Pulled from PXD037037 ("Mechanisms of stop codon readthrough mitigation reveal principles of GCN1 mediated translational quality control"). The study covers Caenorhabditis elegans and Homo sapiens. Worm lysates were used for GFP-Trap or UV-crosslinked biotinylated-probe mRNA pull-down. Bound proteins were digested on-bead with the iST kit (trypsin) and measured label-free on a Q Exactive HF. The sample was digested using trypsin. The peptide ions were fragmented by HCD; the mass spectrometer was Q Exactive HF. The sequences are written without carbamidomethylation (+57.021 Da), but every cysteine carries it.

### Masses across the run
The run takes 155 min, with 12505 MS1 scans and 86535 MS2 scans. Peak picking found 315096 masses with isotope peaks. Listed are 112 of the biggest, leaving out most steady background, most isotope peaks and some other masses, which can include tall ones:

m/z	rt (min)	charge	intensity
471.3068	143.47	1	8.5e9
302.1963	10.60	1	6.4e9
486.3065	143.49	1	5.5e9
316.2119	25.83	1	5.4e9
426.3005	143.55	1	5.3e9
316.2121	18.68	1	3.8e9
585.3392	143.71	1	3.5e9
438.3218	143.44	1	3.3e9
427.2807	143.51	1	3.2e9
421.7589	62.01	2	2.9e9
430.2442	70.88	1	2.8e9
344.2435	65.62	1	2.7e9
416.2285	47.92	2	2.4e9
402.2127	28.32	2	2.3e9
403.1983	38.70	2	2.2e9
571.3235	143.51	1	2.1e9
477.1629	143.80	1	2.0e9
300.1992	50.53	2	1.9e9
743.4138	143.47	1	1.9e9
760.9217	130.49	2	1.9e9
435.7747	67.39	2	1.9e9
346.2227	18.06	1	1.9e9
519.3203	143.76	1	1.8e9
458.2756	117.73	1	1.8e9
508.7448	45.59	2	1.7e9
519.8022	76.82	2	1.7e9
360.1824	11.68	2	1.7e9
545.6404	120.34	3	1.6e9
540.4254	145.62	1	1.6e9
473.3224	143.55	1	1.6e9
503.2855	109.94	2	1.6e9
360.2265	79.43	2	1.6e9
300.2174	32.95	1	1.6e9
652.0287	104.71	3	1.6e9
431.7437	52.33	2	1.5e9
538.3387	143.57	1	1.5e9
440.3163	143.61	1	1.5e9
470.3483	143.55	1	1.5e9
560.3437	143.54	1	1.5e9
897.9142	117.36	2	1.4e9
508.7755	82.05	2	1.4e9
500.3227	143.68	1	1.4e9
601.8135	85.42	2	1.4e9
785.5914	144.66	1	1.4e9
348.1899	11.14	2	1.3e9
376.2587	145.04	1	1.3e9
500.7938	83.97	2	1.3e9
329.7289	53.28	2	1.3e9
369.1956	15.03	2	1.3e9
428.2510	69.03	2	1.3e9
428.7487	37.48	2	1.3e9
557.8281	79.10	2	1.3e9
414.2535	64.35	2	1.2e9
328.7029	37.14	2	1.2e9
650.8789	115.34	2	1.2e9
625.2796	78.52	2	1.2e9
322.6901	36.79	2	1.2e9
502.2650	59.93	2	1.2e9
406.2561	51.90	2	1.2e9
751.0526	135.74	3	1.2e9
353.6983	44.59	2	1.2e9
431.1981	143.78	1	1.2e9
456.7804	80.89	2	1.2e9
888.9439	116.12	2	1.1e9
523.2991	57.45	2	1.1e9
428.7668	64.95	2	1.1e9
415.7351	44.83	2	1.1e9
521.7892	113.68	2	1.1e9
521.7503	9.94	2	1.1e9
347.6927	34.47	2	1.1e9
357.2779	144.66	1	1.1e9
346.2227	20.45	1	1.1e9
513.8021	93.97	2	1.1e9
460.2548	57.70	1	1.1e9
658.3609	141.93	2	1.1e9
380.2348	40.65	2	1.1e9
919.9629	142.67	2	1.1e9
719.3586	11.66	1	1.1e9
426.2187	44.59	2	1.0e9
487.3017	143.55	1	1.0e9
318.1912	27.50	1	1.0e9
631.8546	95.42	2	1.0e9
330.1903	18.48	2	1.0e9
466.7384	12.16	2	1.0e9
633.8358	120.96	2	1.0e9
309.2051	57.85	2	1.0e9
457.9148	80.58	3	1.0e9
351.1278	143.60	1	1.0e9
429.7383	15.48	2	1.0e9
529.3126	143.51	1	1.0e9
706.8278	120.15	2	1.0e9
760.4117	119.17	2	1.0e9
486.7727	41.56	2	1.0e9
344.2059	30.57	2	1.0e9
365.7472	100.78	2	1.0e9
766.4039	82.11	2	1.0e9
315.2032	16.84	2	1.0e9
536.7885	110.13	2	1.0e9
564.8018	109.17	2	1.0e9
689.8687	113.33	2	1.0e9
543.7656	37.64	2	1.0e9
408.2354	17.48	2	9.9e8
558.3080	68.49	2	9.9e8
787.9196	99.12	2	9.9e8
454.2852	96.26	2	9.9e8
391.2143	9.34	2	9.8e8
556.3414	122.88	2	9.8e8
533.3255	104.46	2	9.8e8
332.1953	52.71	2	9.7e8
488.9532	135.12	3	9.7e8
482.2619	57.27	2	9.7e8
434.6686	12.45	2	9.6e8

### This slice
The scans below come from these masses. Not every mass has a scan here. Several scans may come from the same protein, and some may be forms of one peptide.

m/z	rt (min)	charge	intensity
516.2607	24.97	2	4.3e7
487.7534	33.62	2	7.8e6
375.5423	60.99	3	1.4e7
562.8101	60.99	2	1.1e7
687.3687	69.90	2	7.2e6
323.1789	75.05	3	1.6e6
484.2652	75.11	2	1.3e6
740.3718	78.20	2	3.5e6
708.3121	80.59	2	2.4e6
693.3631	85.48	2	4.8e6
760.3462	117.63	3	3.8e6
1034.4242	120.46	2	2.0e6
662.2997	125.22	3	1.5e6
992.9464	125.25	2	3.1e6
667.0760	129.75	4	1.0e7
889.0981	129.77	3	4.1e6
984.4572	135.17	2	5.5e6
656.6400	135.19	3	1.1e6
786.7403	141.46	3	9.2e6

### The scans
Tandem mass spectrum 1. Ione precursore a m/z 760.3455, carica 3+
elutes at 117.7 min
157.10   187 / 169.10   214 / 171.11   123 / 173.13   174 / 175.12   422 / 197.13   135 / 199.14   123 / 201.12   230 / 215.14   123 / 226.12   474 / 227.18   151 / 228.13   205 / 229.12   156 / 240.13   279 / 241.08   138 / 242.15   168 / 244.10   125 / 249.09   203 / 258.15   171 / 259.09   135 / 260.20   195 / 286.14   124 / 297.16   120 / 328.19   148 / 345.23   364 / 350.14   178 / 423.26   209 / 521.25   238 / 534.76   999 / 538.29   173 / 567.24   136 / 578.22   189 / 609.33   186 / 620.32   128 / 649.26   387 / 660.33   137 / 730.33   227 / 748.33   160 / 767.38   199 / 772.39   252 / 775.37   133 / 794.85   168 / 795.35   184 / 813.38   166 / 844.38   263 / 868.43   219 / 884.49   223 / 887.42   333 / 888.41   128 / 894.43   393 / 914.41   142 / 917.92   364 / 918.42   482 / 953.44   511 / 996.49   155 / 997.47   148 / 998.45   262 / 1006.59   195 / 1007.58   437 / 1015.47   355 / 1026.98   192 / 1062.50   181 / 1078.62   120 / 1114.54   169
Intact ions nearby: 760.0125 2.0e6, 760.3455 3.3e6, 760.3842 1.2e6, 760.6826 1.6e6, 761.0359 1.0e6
Possible sequences: {"M(ox)TSQNAVEEGTVQDYADYLK as its M+1 isotope": "99%"}
Source protein: Uncharacterized helicase C28H8.3 (C28H8.3, Q09475)
Fragment ions: 240.13 internal GTV-H2O; 249.09 b2; 258.15 internal GTV; 260.20 y2; 350.14 internal DYA; 423.26 y3; 538.29 y4; 578.22 b5; 609.33 y5; 649.26 b6; 730.33 b7-H2O; 748.33 b7; 772.39 y6; 813.38 b8-CH4SO; 887.42 y7; 997.47 y8-H2O; 998.45 y8-NH3; 1015.47 y8; 1114.54 y9

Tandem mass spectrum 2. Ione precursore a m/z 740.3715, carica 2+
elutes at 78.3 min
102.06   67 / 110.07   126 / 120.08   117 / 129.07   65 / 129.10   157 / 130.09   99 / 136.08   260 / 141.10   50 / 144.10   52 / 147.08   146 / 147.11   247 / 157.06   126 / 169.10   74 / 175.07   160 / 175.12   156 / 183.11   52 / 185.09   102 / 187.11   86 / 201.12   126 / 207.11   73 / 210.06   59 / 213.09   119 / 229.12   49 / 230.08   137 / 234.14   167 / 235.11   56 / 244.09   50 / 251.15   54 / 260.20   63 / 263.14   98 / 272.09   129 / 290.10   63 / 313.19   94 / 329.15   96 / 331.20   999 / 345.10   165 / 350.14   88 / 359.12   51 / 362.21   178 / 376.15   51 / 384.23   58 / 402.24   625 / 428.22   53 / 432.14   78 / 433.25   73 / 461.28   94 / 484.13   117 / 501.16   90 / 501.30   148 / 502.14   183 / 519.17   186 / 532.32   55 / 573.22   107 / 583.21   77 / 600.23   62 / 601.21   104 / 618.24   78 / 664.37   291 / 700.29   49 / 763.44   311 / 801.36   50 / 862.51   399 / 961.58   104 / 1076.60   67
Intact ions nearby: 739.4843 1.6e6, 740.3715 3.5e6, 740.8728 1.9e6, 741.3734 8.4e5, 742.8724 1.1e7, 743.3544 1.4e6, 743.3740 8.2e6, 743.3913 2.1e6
Possible sequences: {"SSDNDVVVYVAPSK": "99%"}
Source protein: Uncharacterized helicase C28H8.3 (C28H8.3, Q09475)
Fragment ions: 129.10 y1-H2O; 130.09 y1-NH3; 136.08 immonium Y; 141.10 internal AP-CO; 147.08 a2; 147.11 y1; 157.06 b2-H2O; 169.10 internal AP; 175.07 b2; 185.09 internal PS; 230.08 internal DN; 234.14 y2; 263.14 internal VY; 272.09 b3-H2O; 290.10 b3; 313.19 y3-H2O; 329.15 internal NDV; 331.20 y3; 345.10 internal DND; 362.21 internal VVY; 384.23 y4-H2O; 402.24 y4; 428.22 internal NDVV; 432.14 internal SDND; 433.25 internal VYVA; 461.28 internal VVVY; 501.16 b5-H2O; 501.30 y5; 502.14 b5-NH3; 519.17 b5; 600.23 b6-H2O; 601.21 b6-NH3; 618.24 b6; 664.37 y6; 763.44 y7; 862.51 y8; 961.58 y9; 1076.60 y10

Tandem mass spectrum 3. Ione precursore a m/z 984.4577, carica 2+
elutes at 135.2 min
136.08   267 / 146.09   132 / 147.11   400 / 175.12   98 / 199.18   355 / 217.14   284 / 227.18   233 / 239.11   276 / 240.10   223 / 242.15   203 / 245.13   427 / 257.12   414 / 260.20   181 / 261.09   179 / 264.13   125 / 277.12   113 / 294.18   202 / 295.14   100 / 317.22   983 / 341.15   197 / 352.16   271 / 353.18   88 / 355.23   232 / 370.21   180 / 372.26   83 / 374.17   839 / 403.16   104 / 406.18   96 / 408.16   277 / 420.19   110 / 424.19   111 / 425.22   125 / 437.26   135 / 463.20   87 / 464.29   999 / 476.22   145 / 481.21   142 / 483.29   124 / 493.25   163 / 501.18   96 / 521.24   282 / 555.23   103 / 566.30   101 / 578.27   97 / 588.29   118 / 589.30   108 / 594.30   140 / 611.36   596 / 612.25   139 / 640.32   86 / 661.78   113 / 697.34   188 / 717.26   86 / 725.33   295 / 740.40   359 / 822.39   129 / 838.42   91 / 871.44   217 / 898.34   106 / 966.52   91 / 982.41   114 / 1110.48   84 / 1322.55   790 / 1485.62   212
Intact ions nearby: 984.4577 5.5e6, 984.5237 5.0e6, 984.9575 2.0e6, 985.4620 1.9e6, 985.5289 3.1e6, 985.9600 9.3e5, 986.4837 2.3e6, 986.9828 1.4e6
Possible sequences: {"ILQQYPDQCSFYMFK": "99%"}
Source protein: Lipid droplet localized protein (ldp-1, Q9GZE9)
Fragment ions: 136.08 immonium Y; 147.11 y1; 199.18 a2; 227.18 b2; 294.18 y2; 341.15 internal PDQ; 355.23 b3; 370.21 internal LQQ; 420.19 internal QQY; 425.22 y3; 483.29 b4; 501.18 internal PDQC; 588.29 y4; 661.78 y10²⁺; 822.39 y6; 982.41 y7; 1110.48 y8; 1322.55 y10; 1485.62 y11

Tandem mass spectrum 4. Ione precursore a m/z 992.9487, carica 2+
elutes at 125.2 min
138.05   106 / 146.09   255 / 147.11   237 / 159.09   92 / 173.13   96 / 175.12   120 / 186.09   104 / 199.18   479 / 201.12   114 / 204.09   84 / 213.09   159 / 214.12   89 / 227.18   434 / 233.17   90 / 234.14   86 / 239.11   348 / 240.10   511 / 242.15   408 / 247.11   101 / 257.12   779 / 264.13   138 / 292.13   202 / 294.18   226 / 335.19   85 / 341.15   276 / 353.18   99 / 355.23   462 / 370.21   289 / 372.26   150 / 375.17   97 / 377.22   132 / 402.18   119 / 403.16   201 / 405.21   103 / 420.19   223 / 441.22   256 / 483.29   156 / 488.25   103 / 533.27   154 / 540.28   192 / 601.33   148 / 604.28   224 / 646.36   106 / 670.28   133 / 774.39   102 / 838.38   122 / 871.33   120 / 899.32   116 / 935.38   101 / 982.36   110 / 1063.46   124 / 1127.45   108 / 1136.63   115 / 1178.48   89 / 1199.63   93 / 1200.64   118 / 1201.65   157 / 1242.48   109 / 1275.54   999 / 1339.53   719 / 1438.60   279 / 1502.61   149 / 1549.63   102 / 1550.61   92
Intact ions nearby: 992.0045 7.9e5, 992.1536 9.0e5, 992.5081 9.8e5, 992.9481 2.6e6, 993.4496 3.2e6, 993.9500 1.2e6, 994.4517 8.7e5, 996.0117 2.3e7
Relative to scan 3, this peptide measures about 16.98 Da heavier. Recurring here: that scan's b2, b3, b4, y1 and y2. Shifted by that mass: that scan's y8 to 1127.45, y10 to 1339.53.
Possible sequences: {"ILQQYPDQ(deam)CSFYM(ox)FK": "99%"}
Source protein: Lipid droplet localized protein (ldp-1, Q9GZE9)
Fragment ions: 147.11 y1; 199.18 a2; 227.18 b2; 294.18 y2; 355.23 b3; 370.21 internal LQQ; 377.22 y3-CH4SO; 420.19 internal QQY; 441.22 y3; 483.29 b4; 533.27 internal LQQY; 540.28 y4-CH4SO; 604.28 y4; 646.36 b5; 774.39 y6-CH4SO; 838.38 y6; 1127.45 y8; 1178.48 y9-CH4SO; 1242.48 y9; 1275.54 y10-CH4SO; 1339.53 y10; 1438.60 y11-CH4SO

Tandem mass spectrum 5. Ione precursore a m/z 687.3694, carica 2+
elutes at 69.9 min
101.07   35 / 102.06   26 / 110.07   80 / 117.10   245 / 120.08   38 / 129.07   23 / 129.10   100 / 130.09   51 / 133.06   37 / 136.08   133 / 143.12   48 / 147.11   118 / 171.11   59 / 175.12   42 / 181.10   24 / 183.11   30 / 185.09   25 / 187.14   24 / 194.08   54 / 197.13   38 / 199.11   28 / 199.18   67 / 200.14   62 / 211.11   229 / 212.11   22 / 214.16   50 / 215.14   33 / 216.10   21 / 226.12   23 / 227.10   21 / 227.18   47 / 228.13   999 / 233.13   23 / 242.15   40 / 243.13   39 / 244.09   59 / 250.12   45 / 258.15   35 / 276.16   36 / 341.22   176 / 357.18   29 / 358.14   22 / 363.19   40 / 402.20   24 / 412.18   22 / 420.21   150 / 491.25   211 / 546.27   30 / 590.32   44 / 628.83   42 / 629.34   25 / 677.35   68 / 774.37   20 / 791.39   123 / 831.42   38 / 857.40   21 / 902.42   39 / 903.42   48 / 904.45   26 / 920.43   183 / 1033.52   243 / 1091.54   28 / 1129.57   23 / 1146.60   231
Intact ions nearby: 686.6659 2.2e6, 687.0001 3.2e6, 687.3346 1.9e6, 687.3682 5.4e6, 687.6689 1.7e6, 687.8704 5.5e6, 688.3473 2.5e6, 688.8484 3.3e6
Possible sequences: {"VQILENSVAGSEK": "99%"}
Source protein: Uncharacterized helicase C28H8.3 (C28H8.3, Q09475)
Fragment ions: 101.07 immonium Q; 102.06 immonium E; 129.07 internal AG; 129.10 y1-H2O; 130.09 y1-NH3; 143.12 internal VA-CO; 147.11 y1; 171.11 internal VA; 199.18 internal IL-CO; 200.14 a2; 211.11 b2-NH3; 214.16 internal QI-CO; 215.14 internal LE-CO; 216.10 internal AGS; 227.18 internal IL; 228.13 b2; 242.15 internal QI; 243.13 internal LE; 244.09 internal EN; 258.15 y2-H2O; 276.16 y2; 341.22 b3; 357.18 internal LEN; 363.19 y3; 402.20 y4-H2O; 420.21 y4; 491.25 y5; 590.32 y6; 628.83 y12-H2O²⁺; 677.35 y7; 774.37 y8-NH3; 791.39 y8; 902.42 y9-H2O; 920.43 y9; 1033.52 y10; 1129.57 y11-NH3; 1146.60 y11

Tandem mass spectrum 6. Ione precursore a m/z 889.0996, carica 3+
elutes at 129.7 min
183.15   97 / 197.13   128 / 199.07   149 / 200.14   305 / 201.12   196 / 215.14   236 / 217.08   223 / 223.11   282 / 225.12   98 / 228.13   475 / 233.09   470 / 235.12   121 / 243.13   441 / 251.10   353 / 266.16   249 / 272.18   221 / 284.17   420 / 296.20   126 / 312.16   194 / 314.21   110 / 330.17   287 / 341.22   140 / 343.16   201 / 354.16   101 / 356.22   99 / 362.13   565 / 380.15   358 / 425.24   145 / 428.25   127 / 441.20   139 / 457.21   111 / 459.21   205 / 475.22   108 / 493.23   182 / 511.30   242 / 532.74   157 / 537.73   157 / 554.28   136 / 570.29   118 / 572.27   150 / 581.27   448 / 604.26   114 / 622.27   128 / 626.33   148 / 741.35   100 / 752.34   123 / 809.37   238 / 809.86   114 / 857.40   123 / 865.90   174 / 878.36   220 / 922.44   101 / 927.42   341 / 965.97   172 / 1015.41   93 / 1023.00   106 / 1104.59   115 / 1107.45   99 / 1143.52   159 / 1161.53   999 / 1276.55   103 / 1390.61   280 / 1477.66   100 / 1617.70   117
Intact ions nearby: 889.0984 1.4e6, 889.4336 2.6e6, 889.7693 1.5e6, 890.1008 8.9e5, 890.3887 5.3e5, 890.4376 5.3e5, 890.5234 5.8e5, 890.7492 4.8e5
Possible sequences: {"YSELELSILNINDPHGEDDGAVHK": "99%"}
Source protein: Uncharacterized helicase C28H8.3 (C28H8.3, Q09475)
Fragment ions: 199.07 internal SE-H2O; 200.14 internal LN-CO; 201.12 internal LS; 215.14 internal EL-CO; 217.08 internal SE; 223.11 a2; 225.12 internal EL-H2O; 228.13 internal LN; 233.09 b2-H2O; 235.12 internal PH; 243.13 internal EL; 251.10 b2; 266.16 y2-H2O; 284.17 y2; 296.20 internal LSI-H2O; 312.16 internal SEL-H2O; 314.21 internal LSI; 330.17 internal SEL; 341.22 internal ILN; 343.16 internal IND; 356.22 internal LEL; 362.13 b3-H2O; 380.15 b3; 428.25 internal SILN; 457.21 internal NIND; 459.21 internal SELE; 475.22 b4-H2O; 493.23 b4; 511.30 y5; 532.74 y10²⁺; 572.27 y11-H2O²⁺; 581.27 y11²⁺; 604.26 b5-H2O; 622.27 b5; 626.33 y6; 741.35 y7; 752.34 y14²⁺; 809.37 y15²⁺; 857.40 y16-NH3²⁺; 865.90 y16²⁺; 922.44 y17²⁺; 927.42 y9; 965.97 y18²⁺; 1143.52 y11-H2O; 1161.53 y11; 1276.55 y12; 1390.61 y13; 1617.70 y15

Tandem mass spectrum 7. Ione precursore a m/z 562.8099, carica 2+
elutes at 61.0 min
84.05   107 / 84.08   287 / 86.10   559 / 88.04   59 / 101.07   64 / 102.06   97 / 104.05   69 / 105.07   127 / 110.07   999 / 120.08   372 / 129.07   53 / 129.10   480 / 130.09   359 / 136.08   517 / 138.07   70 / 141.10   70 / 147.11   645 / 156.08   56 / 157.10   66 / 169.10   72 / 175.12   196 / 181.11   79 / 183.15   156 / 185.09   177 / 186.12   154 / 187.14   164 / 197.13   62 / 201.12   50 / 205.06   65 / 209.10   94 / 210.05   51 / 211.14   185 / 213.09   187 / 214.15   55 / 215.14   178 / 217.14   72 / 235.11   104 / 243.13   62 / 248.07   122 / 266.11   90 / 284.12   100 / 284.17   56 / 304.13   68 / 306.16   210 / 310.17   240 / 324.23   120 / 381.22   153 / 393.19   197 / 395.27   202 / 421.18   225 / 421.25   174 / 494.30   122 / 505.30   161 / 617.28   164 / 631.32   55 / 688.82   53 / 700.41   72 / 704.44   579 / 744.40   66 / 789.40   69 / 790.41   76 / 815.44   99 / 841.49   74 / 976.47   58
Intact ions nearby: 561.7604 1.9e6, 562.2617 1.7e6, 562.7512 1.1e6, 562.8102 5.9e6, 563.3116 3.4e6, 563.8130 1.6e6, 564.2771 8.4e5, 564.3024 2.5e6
Possible sequences: {"DPAHPILAYK": "99%"}
Source protein: Extracellular serine/threonine protein kinase CeFam20 (famk-1, Q9XTW2)
Fragment ions: 84.08 immonium K-NH3; 86.10 immonium L/I; 88.04 a1; 110.07 immonium H; 129.10 y1-H2O; 130.09 y1-NH3; 136.08 immonium Y; 141.10 internal PA-CO; 147.11 y1; 169.10 internal PA; 181.11 internal AH-CO; 183.15 internal PI-CO; 185.09 a2; 209.10 internal AH; 211.14 internal PI; 213.09 b2; 235.11 internal AY; 266.11 b3-H2O; 284.12 b3; 306.16 internal PAH; 310.17 y2; 324.23 internal PIL; 381.22 y3; 393.19 a4; 395.27 internal PILA; 421.18 b4; 421.25 y7²⁺; 494.30 y4; 505.30 y9²⁺; 631.32 b6; 704.44 y6; 744.40 b7; 815.44 b8; 841.49 y7

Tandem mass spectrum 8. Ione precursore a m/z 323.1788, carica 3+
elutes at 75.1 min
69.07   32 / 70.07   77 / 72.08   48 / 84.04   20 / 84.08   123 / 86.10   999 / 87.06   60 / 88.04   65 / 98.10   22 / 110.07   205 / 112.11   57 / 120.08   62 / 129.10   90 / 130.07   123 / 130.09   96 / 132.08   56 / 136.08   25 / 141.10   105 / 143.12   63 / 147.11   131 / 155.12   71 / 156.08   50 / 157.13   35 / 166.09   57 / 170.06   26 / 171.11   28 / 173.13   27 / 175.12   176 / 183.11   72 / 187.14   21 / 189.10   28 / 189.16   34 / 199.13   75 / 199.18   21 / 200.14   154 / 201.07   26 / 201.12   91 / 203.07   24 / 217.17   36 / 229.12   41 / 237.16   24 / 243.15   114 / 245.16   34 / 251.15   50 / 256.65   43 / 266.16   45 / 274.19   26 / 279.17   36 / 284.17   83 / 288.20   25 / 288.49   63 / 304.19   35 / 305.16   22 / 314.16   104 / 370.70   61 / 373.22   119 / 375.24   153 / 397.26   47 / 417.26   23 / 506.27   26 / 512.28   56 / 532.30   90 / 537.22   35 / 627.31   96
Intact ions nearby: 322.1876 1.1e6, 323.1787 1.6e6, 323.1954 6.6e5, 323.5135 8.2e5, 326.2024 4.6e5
Possible sequences: {"NILDDLHK": "99%"}
Source protein: Cell division cycle protein 27 homolog (mat-1, Q9N593)
Fragment ions: 84.08 immonium K-NH3; 86.10 immonium L/I; 87.06 a1; 88.04 immonium D; 110.07 immonium H; 129.10 y1-H2O; 130.09 y1-NH3; 147.11 y1; 199.13 y3²⁺; 200.14 a2; 201.12 internal LD-CO; 229.12 internal LD; 251.15 internal LH; 256.65 y4²⁺; 266.16 y2-H2O; 284.17 y2; 305.16 y5-H2O²⁺; 314.16 y5²⁺; 370.70 y6²⁺; 397.26 y3; 512.28 y4; 627.31 y5

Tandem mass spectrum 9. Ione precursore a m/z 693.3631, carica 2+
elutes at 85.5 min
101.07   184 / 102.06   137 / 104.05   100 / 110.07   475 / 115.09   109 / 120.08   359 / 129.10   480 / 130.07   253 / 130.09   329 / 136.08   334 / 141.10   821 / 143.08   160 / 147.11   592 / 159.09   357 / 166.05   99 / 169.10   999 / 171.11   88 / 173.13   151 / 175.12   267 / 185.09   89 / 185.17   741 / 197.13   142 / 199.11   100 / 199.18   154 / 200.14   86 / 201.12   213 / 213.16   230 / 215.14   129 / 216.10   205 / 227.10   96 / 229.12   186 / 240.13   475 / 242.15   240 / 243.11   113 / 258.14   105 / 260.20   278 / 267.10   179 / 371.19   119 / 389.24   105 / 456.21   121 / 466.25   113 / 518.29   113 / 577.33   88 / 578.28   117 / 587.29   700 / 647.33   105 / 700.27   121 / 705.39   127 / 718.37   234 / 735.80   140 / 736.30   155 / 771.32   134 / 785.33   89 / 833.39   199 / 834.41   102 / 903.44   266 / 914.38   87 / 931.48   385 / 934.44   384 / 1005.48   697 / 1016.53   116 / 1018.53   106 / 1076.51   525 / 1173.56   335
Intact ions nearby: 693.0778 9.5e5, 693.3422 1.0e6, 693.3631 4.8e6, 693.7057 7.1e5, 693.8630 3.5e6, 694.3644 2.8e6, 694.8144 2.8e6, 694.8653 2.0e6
Possible sequences: {"LVPAATDAEEELK": "99%"}
Source protein: AT-rich interactive domain-containing protein arid-1 (arid-1, A0A0K3AXH1)
Fragment ions: 102.06 immonium E; 129.10 y1-H2O; 130.09 y1-NH3; 147.11 y1; 185.17 a2; 213.16 b2; 240.13 internal PAA; 260.20 y2; 389.24 y3; 456.21 internal PAATD; 578.28 y11-H2O²⁺; 587.29 y11²⁺; 647.33 y5; 718.37 y6; 833.39 y7; 934.44 y8; 1005.48 y9; 1076.51 y10; 1173.56 y11

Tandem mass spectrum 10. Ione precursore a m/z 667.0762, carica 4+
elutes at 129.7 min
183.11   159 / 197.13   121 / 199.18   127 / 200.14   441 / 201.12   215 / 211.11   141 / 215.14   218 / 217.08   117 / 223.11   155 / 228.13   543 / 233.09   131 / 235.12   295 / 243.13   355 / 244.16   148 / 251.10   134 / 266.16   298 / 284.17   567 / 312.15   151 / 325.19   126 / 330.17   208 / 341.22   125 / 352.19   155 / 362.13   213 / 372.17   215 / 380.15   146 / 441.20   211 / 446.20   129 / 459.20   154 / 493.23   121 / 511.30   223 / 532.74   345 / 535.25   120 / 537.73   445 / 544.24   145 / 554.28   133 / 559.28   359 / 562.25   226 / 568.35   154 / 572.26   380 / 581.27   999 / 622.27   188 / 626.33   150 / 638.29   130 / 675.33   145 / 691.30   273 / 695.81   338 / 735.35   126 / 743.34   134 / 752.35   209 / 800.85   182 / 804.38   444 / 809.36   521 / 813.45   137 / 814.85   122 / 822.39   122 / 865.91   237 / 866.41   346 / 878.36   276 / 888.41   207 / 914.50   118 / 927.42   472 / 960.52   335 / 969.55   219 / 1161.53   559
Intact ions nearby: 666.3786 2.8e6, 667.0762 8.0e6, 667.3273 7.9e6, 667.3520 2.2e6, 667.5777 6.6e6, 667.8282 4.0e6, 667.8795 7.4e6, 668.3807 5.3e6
The same neutral mass as scan 6, in a different charge state and at about the same time. Shared peaks include scan 6's y6, y9, y10²⁺, y11, y11²⁺, y14²⁺, y15²⁺ and y16²⁺.
Possible sequences: {"YSELELSILNINDPHGEDDGAVHK": "99%"}
Source protein: Uncharacterized helicase C28H8.3 (C28H8.3, Q09475)
Fragment ions: 183.11 internal LS-H2O; 200.14 internal LN-CO; 201.12 internal LS; 215.14 internal EL-CO; 217.08 internal SE; 223.11 a2; 228.13 internal LN; 233.09 b2-H2O; 235.12 internal PH; 243.13 internal EL; 251.10 b2; 266.16 y2-H2O; 284.17 y2; 312.15 internal SEL-H2O; 330.17 internal SEL; 341.22 internal ILN; 362.13 b3-H2O; 380.15 b3; 493.23 b4; 511.30 y5; 532.74 y10²⁺; 572.26 y11-H2O²⁺; 581.27 y11²⁺; 622.27 b5; 626.33 y6; 695.81 y13²⁺; 735.35 b6; 743.34 y14-H2O²⁺; 752.35 y14²⁺; 800.85 y15-NH3²⁺; 804.38 b7-H2O; 809.36 y15²⁺; 822.39 b7; 865.91 y16²⁺; 866.41 y16²⁺+i; 927.42 y9; 1161.53 y11

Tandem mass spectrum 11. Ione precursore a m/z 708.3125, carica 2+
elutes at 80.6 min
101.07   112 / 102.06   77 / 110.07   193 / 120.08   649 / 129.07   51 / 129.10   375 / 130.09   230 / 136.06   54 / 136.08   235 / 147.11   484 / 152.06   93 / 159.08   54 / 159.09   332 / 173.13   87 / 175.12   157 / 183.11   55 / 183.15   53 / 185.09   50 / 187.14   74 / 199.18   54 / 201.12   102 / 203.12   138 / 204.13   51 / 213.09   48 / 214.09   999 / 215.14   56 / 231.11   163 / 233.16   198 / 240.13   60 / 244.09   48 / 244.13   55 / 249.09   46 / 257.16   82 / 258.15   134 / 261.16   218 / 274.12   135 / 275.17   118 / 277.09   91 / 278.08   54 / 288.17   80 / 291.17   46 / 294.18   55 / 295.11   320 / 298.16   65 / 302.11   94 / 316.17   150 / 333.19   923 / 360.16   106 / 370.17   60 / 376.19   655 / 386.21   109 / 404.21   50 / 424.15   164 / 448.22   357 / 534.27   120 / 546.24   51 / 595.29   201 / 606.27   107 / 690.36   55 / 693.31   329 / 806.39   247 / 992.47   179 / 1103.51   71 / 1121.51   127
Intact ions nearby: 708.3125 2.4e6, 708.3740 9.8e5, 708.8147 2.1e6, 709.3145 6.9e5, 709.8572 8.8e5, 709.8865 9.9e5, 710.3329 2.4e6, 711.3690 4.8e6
Possible sequences: {"FM(ox)EWLSSDEQK": "99%"}
Source protein: Uncharacterized helicase C28H8.3 (C28H8.3, Q09475)
Fragment ions: 101.07 immonium Q; 102.06 immonium E; 120.08 immonium F; 129.10 y1-H2O; 130.09 y1-NH3; 147.11 y1; 159.09 immonium W; 231.11 b2-CH4SO; 257.16 y2-H2O; 258.15 y2-NH3; 275.17 y2; 295.11 b2; 360.16 b3-CH4SO; 386.21 y3-H2O; 404.21 y3; 424.15 b3; 606.27 y5; 693.31 y6; 806.39 y7; 992.47 y8; 1103.51 y9-H2O; 1121.51 y9

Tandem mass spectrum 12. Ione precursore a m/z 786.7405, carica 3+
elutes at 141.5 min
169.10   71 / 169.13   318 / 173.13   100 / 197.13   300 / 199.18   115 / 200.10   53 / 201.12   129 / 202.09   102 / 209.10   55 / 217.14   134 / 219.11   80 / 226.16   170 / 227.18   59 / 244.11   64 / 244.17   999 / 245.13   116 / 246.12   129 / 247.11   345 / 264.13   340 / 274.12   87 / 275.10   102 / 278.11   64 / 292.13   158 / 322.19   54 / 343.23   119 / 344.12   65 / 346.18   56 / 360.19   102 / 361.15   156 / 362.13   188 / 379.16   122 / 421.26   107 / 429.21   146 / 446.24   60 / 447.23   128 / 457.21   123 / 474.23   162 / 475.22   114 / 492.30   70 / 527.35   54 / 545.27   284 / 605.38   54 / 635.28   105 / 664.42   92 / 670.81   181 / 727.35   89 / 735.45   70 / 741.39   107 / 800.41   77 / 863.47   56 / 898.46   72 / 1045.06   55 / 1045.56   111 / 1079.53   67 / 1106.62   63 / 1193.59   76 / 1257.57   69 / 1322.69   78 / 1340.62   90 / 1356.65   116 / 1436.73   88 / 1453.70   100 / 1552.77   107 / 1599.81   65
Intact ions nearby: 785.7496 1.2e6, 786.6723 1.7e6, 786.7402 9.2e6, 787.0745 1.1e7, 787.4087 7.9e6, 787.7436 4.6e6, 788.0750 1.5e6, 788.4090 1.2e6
Possible sequences: {"QYSLAPVYNSEEELAHALVPK": "99%"}
Source protein: Probable glycylpeptide N-tetradecanoyltransferase (nmt-1, P46548)
Fragment ions: 169.10 internal AP; 169.13 internal PV-CO; 173.13 internal SL-CO; 197.13 internal PV; 201.12 internal SL; 209.10 internal AH; 226.16 y2-H2O; 244.17 y2; 264.13 a2; 274.12 b2-H2O; 275.10 b2-NH3; 278.11 internal YN; 292.13 b2; 322.19 internal LAH; 343.23 y3; 360.19 internal PVY; 361.15 b3-H2O; 362.13 b3-NH3; 379.16 b3; 421.26 internal HALV; 474.23 b4-H2O; 475.22 b4-NH3; 527.35 y5; 545.27 b5-H2O; 664.42 y6; 735.45 y7; 741.39 b7-H2O; 800.41 y14²⁺; 898.46 y16²⁺; 1106.62 y10; 1322.69 y12; 1436.73 y13; 1599.81 y14

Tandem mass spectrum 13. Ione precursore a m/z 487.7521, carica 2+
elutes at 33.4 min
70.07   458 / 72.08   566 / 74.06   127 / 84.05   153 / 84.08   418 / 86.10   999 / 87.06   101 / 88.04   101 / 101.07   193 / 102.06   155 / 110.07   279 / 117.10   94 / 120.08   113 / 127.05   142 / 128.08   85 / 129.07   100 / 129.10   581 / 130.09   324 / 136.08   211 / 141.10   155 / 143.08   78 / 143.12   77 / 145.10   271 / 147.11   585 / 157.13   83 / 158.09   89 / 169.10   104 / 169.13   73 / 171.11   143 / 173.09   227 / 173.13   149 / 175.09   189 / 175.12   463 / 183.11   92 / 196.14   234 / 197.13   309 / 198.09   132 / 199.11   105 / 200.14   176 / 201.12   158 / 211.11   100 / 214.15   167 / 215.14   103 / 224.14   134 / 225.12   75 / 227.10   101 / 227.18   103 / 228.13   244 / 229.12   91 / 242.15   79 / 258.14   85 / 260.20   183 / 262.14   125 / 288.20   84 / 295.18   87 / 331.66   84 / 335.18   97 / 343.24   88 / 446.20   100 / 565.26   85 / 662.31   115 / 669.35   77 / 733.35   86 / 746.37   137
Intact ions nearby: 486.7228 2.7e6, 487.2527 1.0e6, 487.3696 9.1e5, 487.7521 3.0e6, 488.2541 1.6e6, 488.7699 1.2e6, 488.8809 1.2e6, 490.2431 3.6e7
Possible sequences: unknown

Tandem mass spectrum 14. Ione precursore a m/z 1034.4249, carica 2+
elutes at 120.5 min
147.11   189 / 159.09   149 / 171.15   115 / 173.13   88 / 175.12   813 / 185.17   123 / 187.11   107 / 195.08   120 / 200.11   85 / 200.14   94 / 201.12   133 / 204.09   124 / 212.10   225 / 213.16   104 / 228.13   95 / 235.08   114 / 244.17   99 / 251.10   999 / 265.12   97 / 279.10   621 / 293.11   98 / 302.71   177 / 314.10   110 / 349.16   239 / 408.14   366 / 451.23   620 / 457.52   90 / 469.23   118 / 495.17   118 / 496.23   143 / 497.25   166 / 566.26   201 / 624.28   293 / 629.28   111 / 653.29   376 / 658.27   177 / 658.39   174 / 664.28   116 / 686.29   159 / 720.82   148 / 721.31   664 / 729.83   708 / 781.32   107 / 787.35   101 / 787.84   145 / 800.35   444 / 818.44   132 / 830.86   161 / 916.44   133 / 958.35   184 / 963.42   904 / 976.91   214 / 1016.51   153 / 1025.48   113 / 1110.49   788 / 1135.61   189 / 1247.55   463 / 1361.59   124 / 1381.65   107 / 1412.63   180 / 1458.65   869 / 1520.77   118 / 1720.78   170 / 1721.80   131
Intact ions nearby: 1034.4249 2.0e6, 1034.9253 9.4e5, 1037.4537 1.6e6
Possible sequences: {"DYESDPNHFYFSDFER": "99%"}
Source protein: Extracellular serine/threonine protein kinase CeFam20 (famk-1, Q9XTW2)
Fragment ions: 175.12 y1; 212.10 internal PN; 251.10 a2; 265.12 internal YE-CO; 279.10 b2; 293.11 internal YE; 349.16 internal PNH; 408.14 b3; 451.23 y3; 495.17 b4; 496.23 internal PNHF; 566.26 y4; 624.28 y9²⁺; 653.29 y5; 720.82 y11-H2O²⁺; 721.31 y11-NH3²⁺; 729.83 y11²⁺; 787.35 y12²⁺; 787.84 y12²⁺+i; 800.35 y6; 830.86 y13²⁺; 958.35 b8; 963.42 y7; 976.91 y15²⁺; 1110.49 y8; 1247.55 y9; 1361.59 y10; 1458.65 y11

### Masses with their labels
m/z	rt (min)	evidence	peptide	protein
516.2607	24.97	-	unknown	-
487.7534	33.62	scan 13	unknown	-
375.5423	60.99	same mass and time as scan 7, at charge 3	DPAHPILAYK	famk-1
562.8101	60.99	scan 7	DPAHPILAYK	famk-1
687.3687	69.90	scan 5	VQILENSVAGSEK	C28H8.3
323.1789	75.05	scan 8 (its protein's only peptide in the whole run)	NILDDLHK	mat-1 (rests on one peptide)
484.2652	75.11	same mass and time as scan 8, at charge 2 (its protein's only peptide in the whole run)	NILDDLHK	mat-1 (rests on one peptide)
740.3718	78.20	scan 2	SSDNDVVVYVAPSK	C28H8.3
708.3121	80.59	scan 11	FM(ox)EWLSSDEQK	C28H8.3
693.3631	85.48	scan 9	LVPAATDAEEELK	arid-1
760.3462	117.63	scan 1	M(ox)TSQNAVEEGTVQDYADYLK as its M+1 isotope	C28H8.3
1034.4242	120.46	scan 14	DYESDPNHFYFSDFER	famk-1
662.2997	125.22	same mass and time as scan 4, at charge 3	ILQQYPDQ(deam)CSFYM(ox)FK	ldp-1
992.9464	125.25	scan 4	ILQQYPDQ(deam)CSFYM(ox)FK	ldp-1
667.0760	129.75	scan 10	YSELELSILNINDPHGEDDGAVHK	C28H8.3
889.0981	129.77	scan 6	YSELELSILNINDPHGEDDGAVHK	C28H8.3
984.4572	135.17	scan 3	ILQQYPDQCSFYMFK	ldp-1
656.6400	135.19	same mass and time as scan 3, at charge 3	ILQQYPDQCSFYMFK	ldp-1
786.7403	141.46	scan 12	QYSLAPVYNSEEELAHALVPK	nmt-1

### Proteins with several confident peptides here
- Scans 1, 2, 5, 6, 10 and 11: 5 peptides of Uncharacterized helicase C28H8.3 (C28H8.3, Q09475). These scans cover residues 41-53, 488-507, 826-839, 978-1001 and 1088-1098 of its 1714 residues.
- Scans 7 and 14: 2 peptides of Extracellular serine/threonine protein kinase CeFam20 (famk-1, Q9XTW2). These scans cover residues 199-214 and 441-450 of its 512 residues.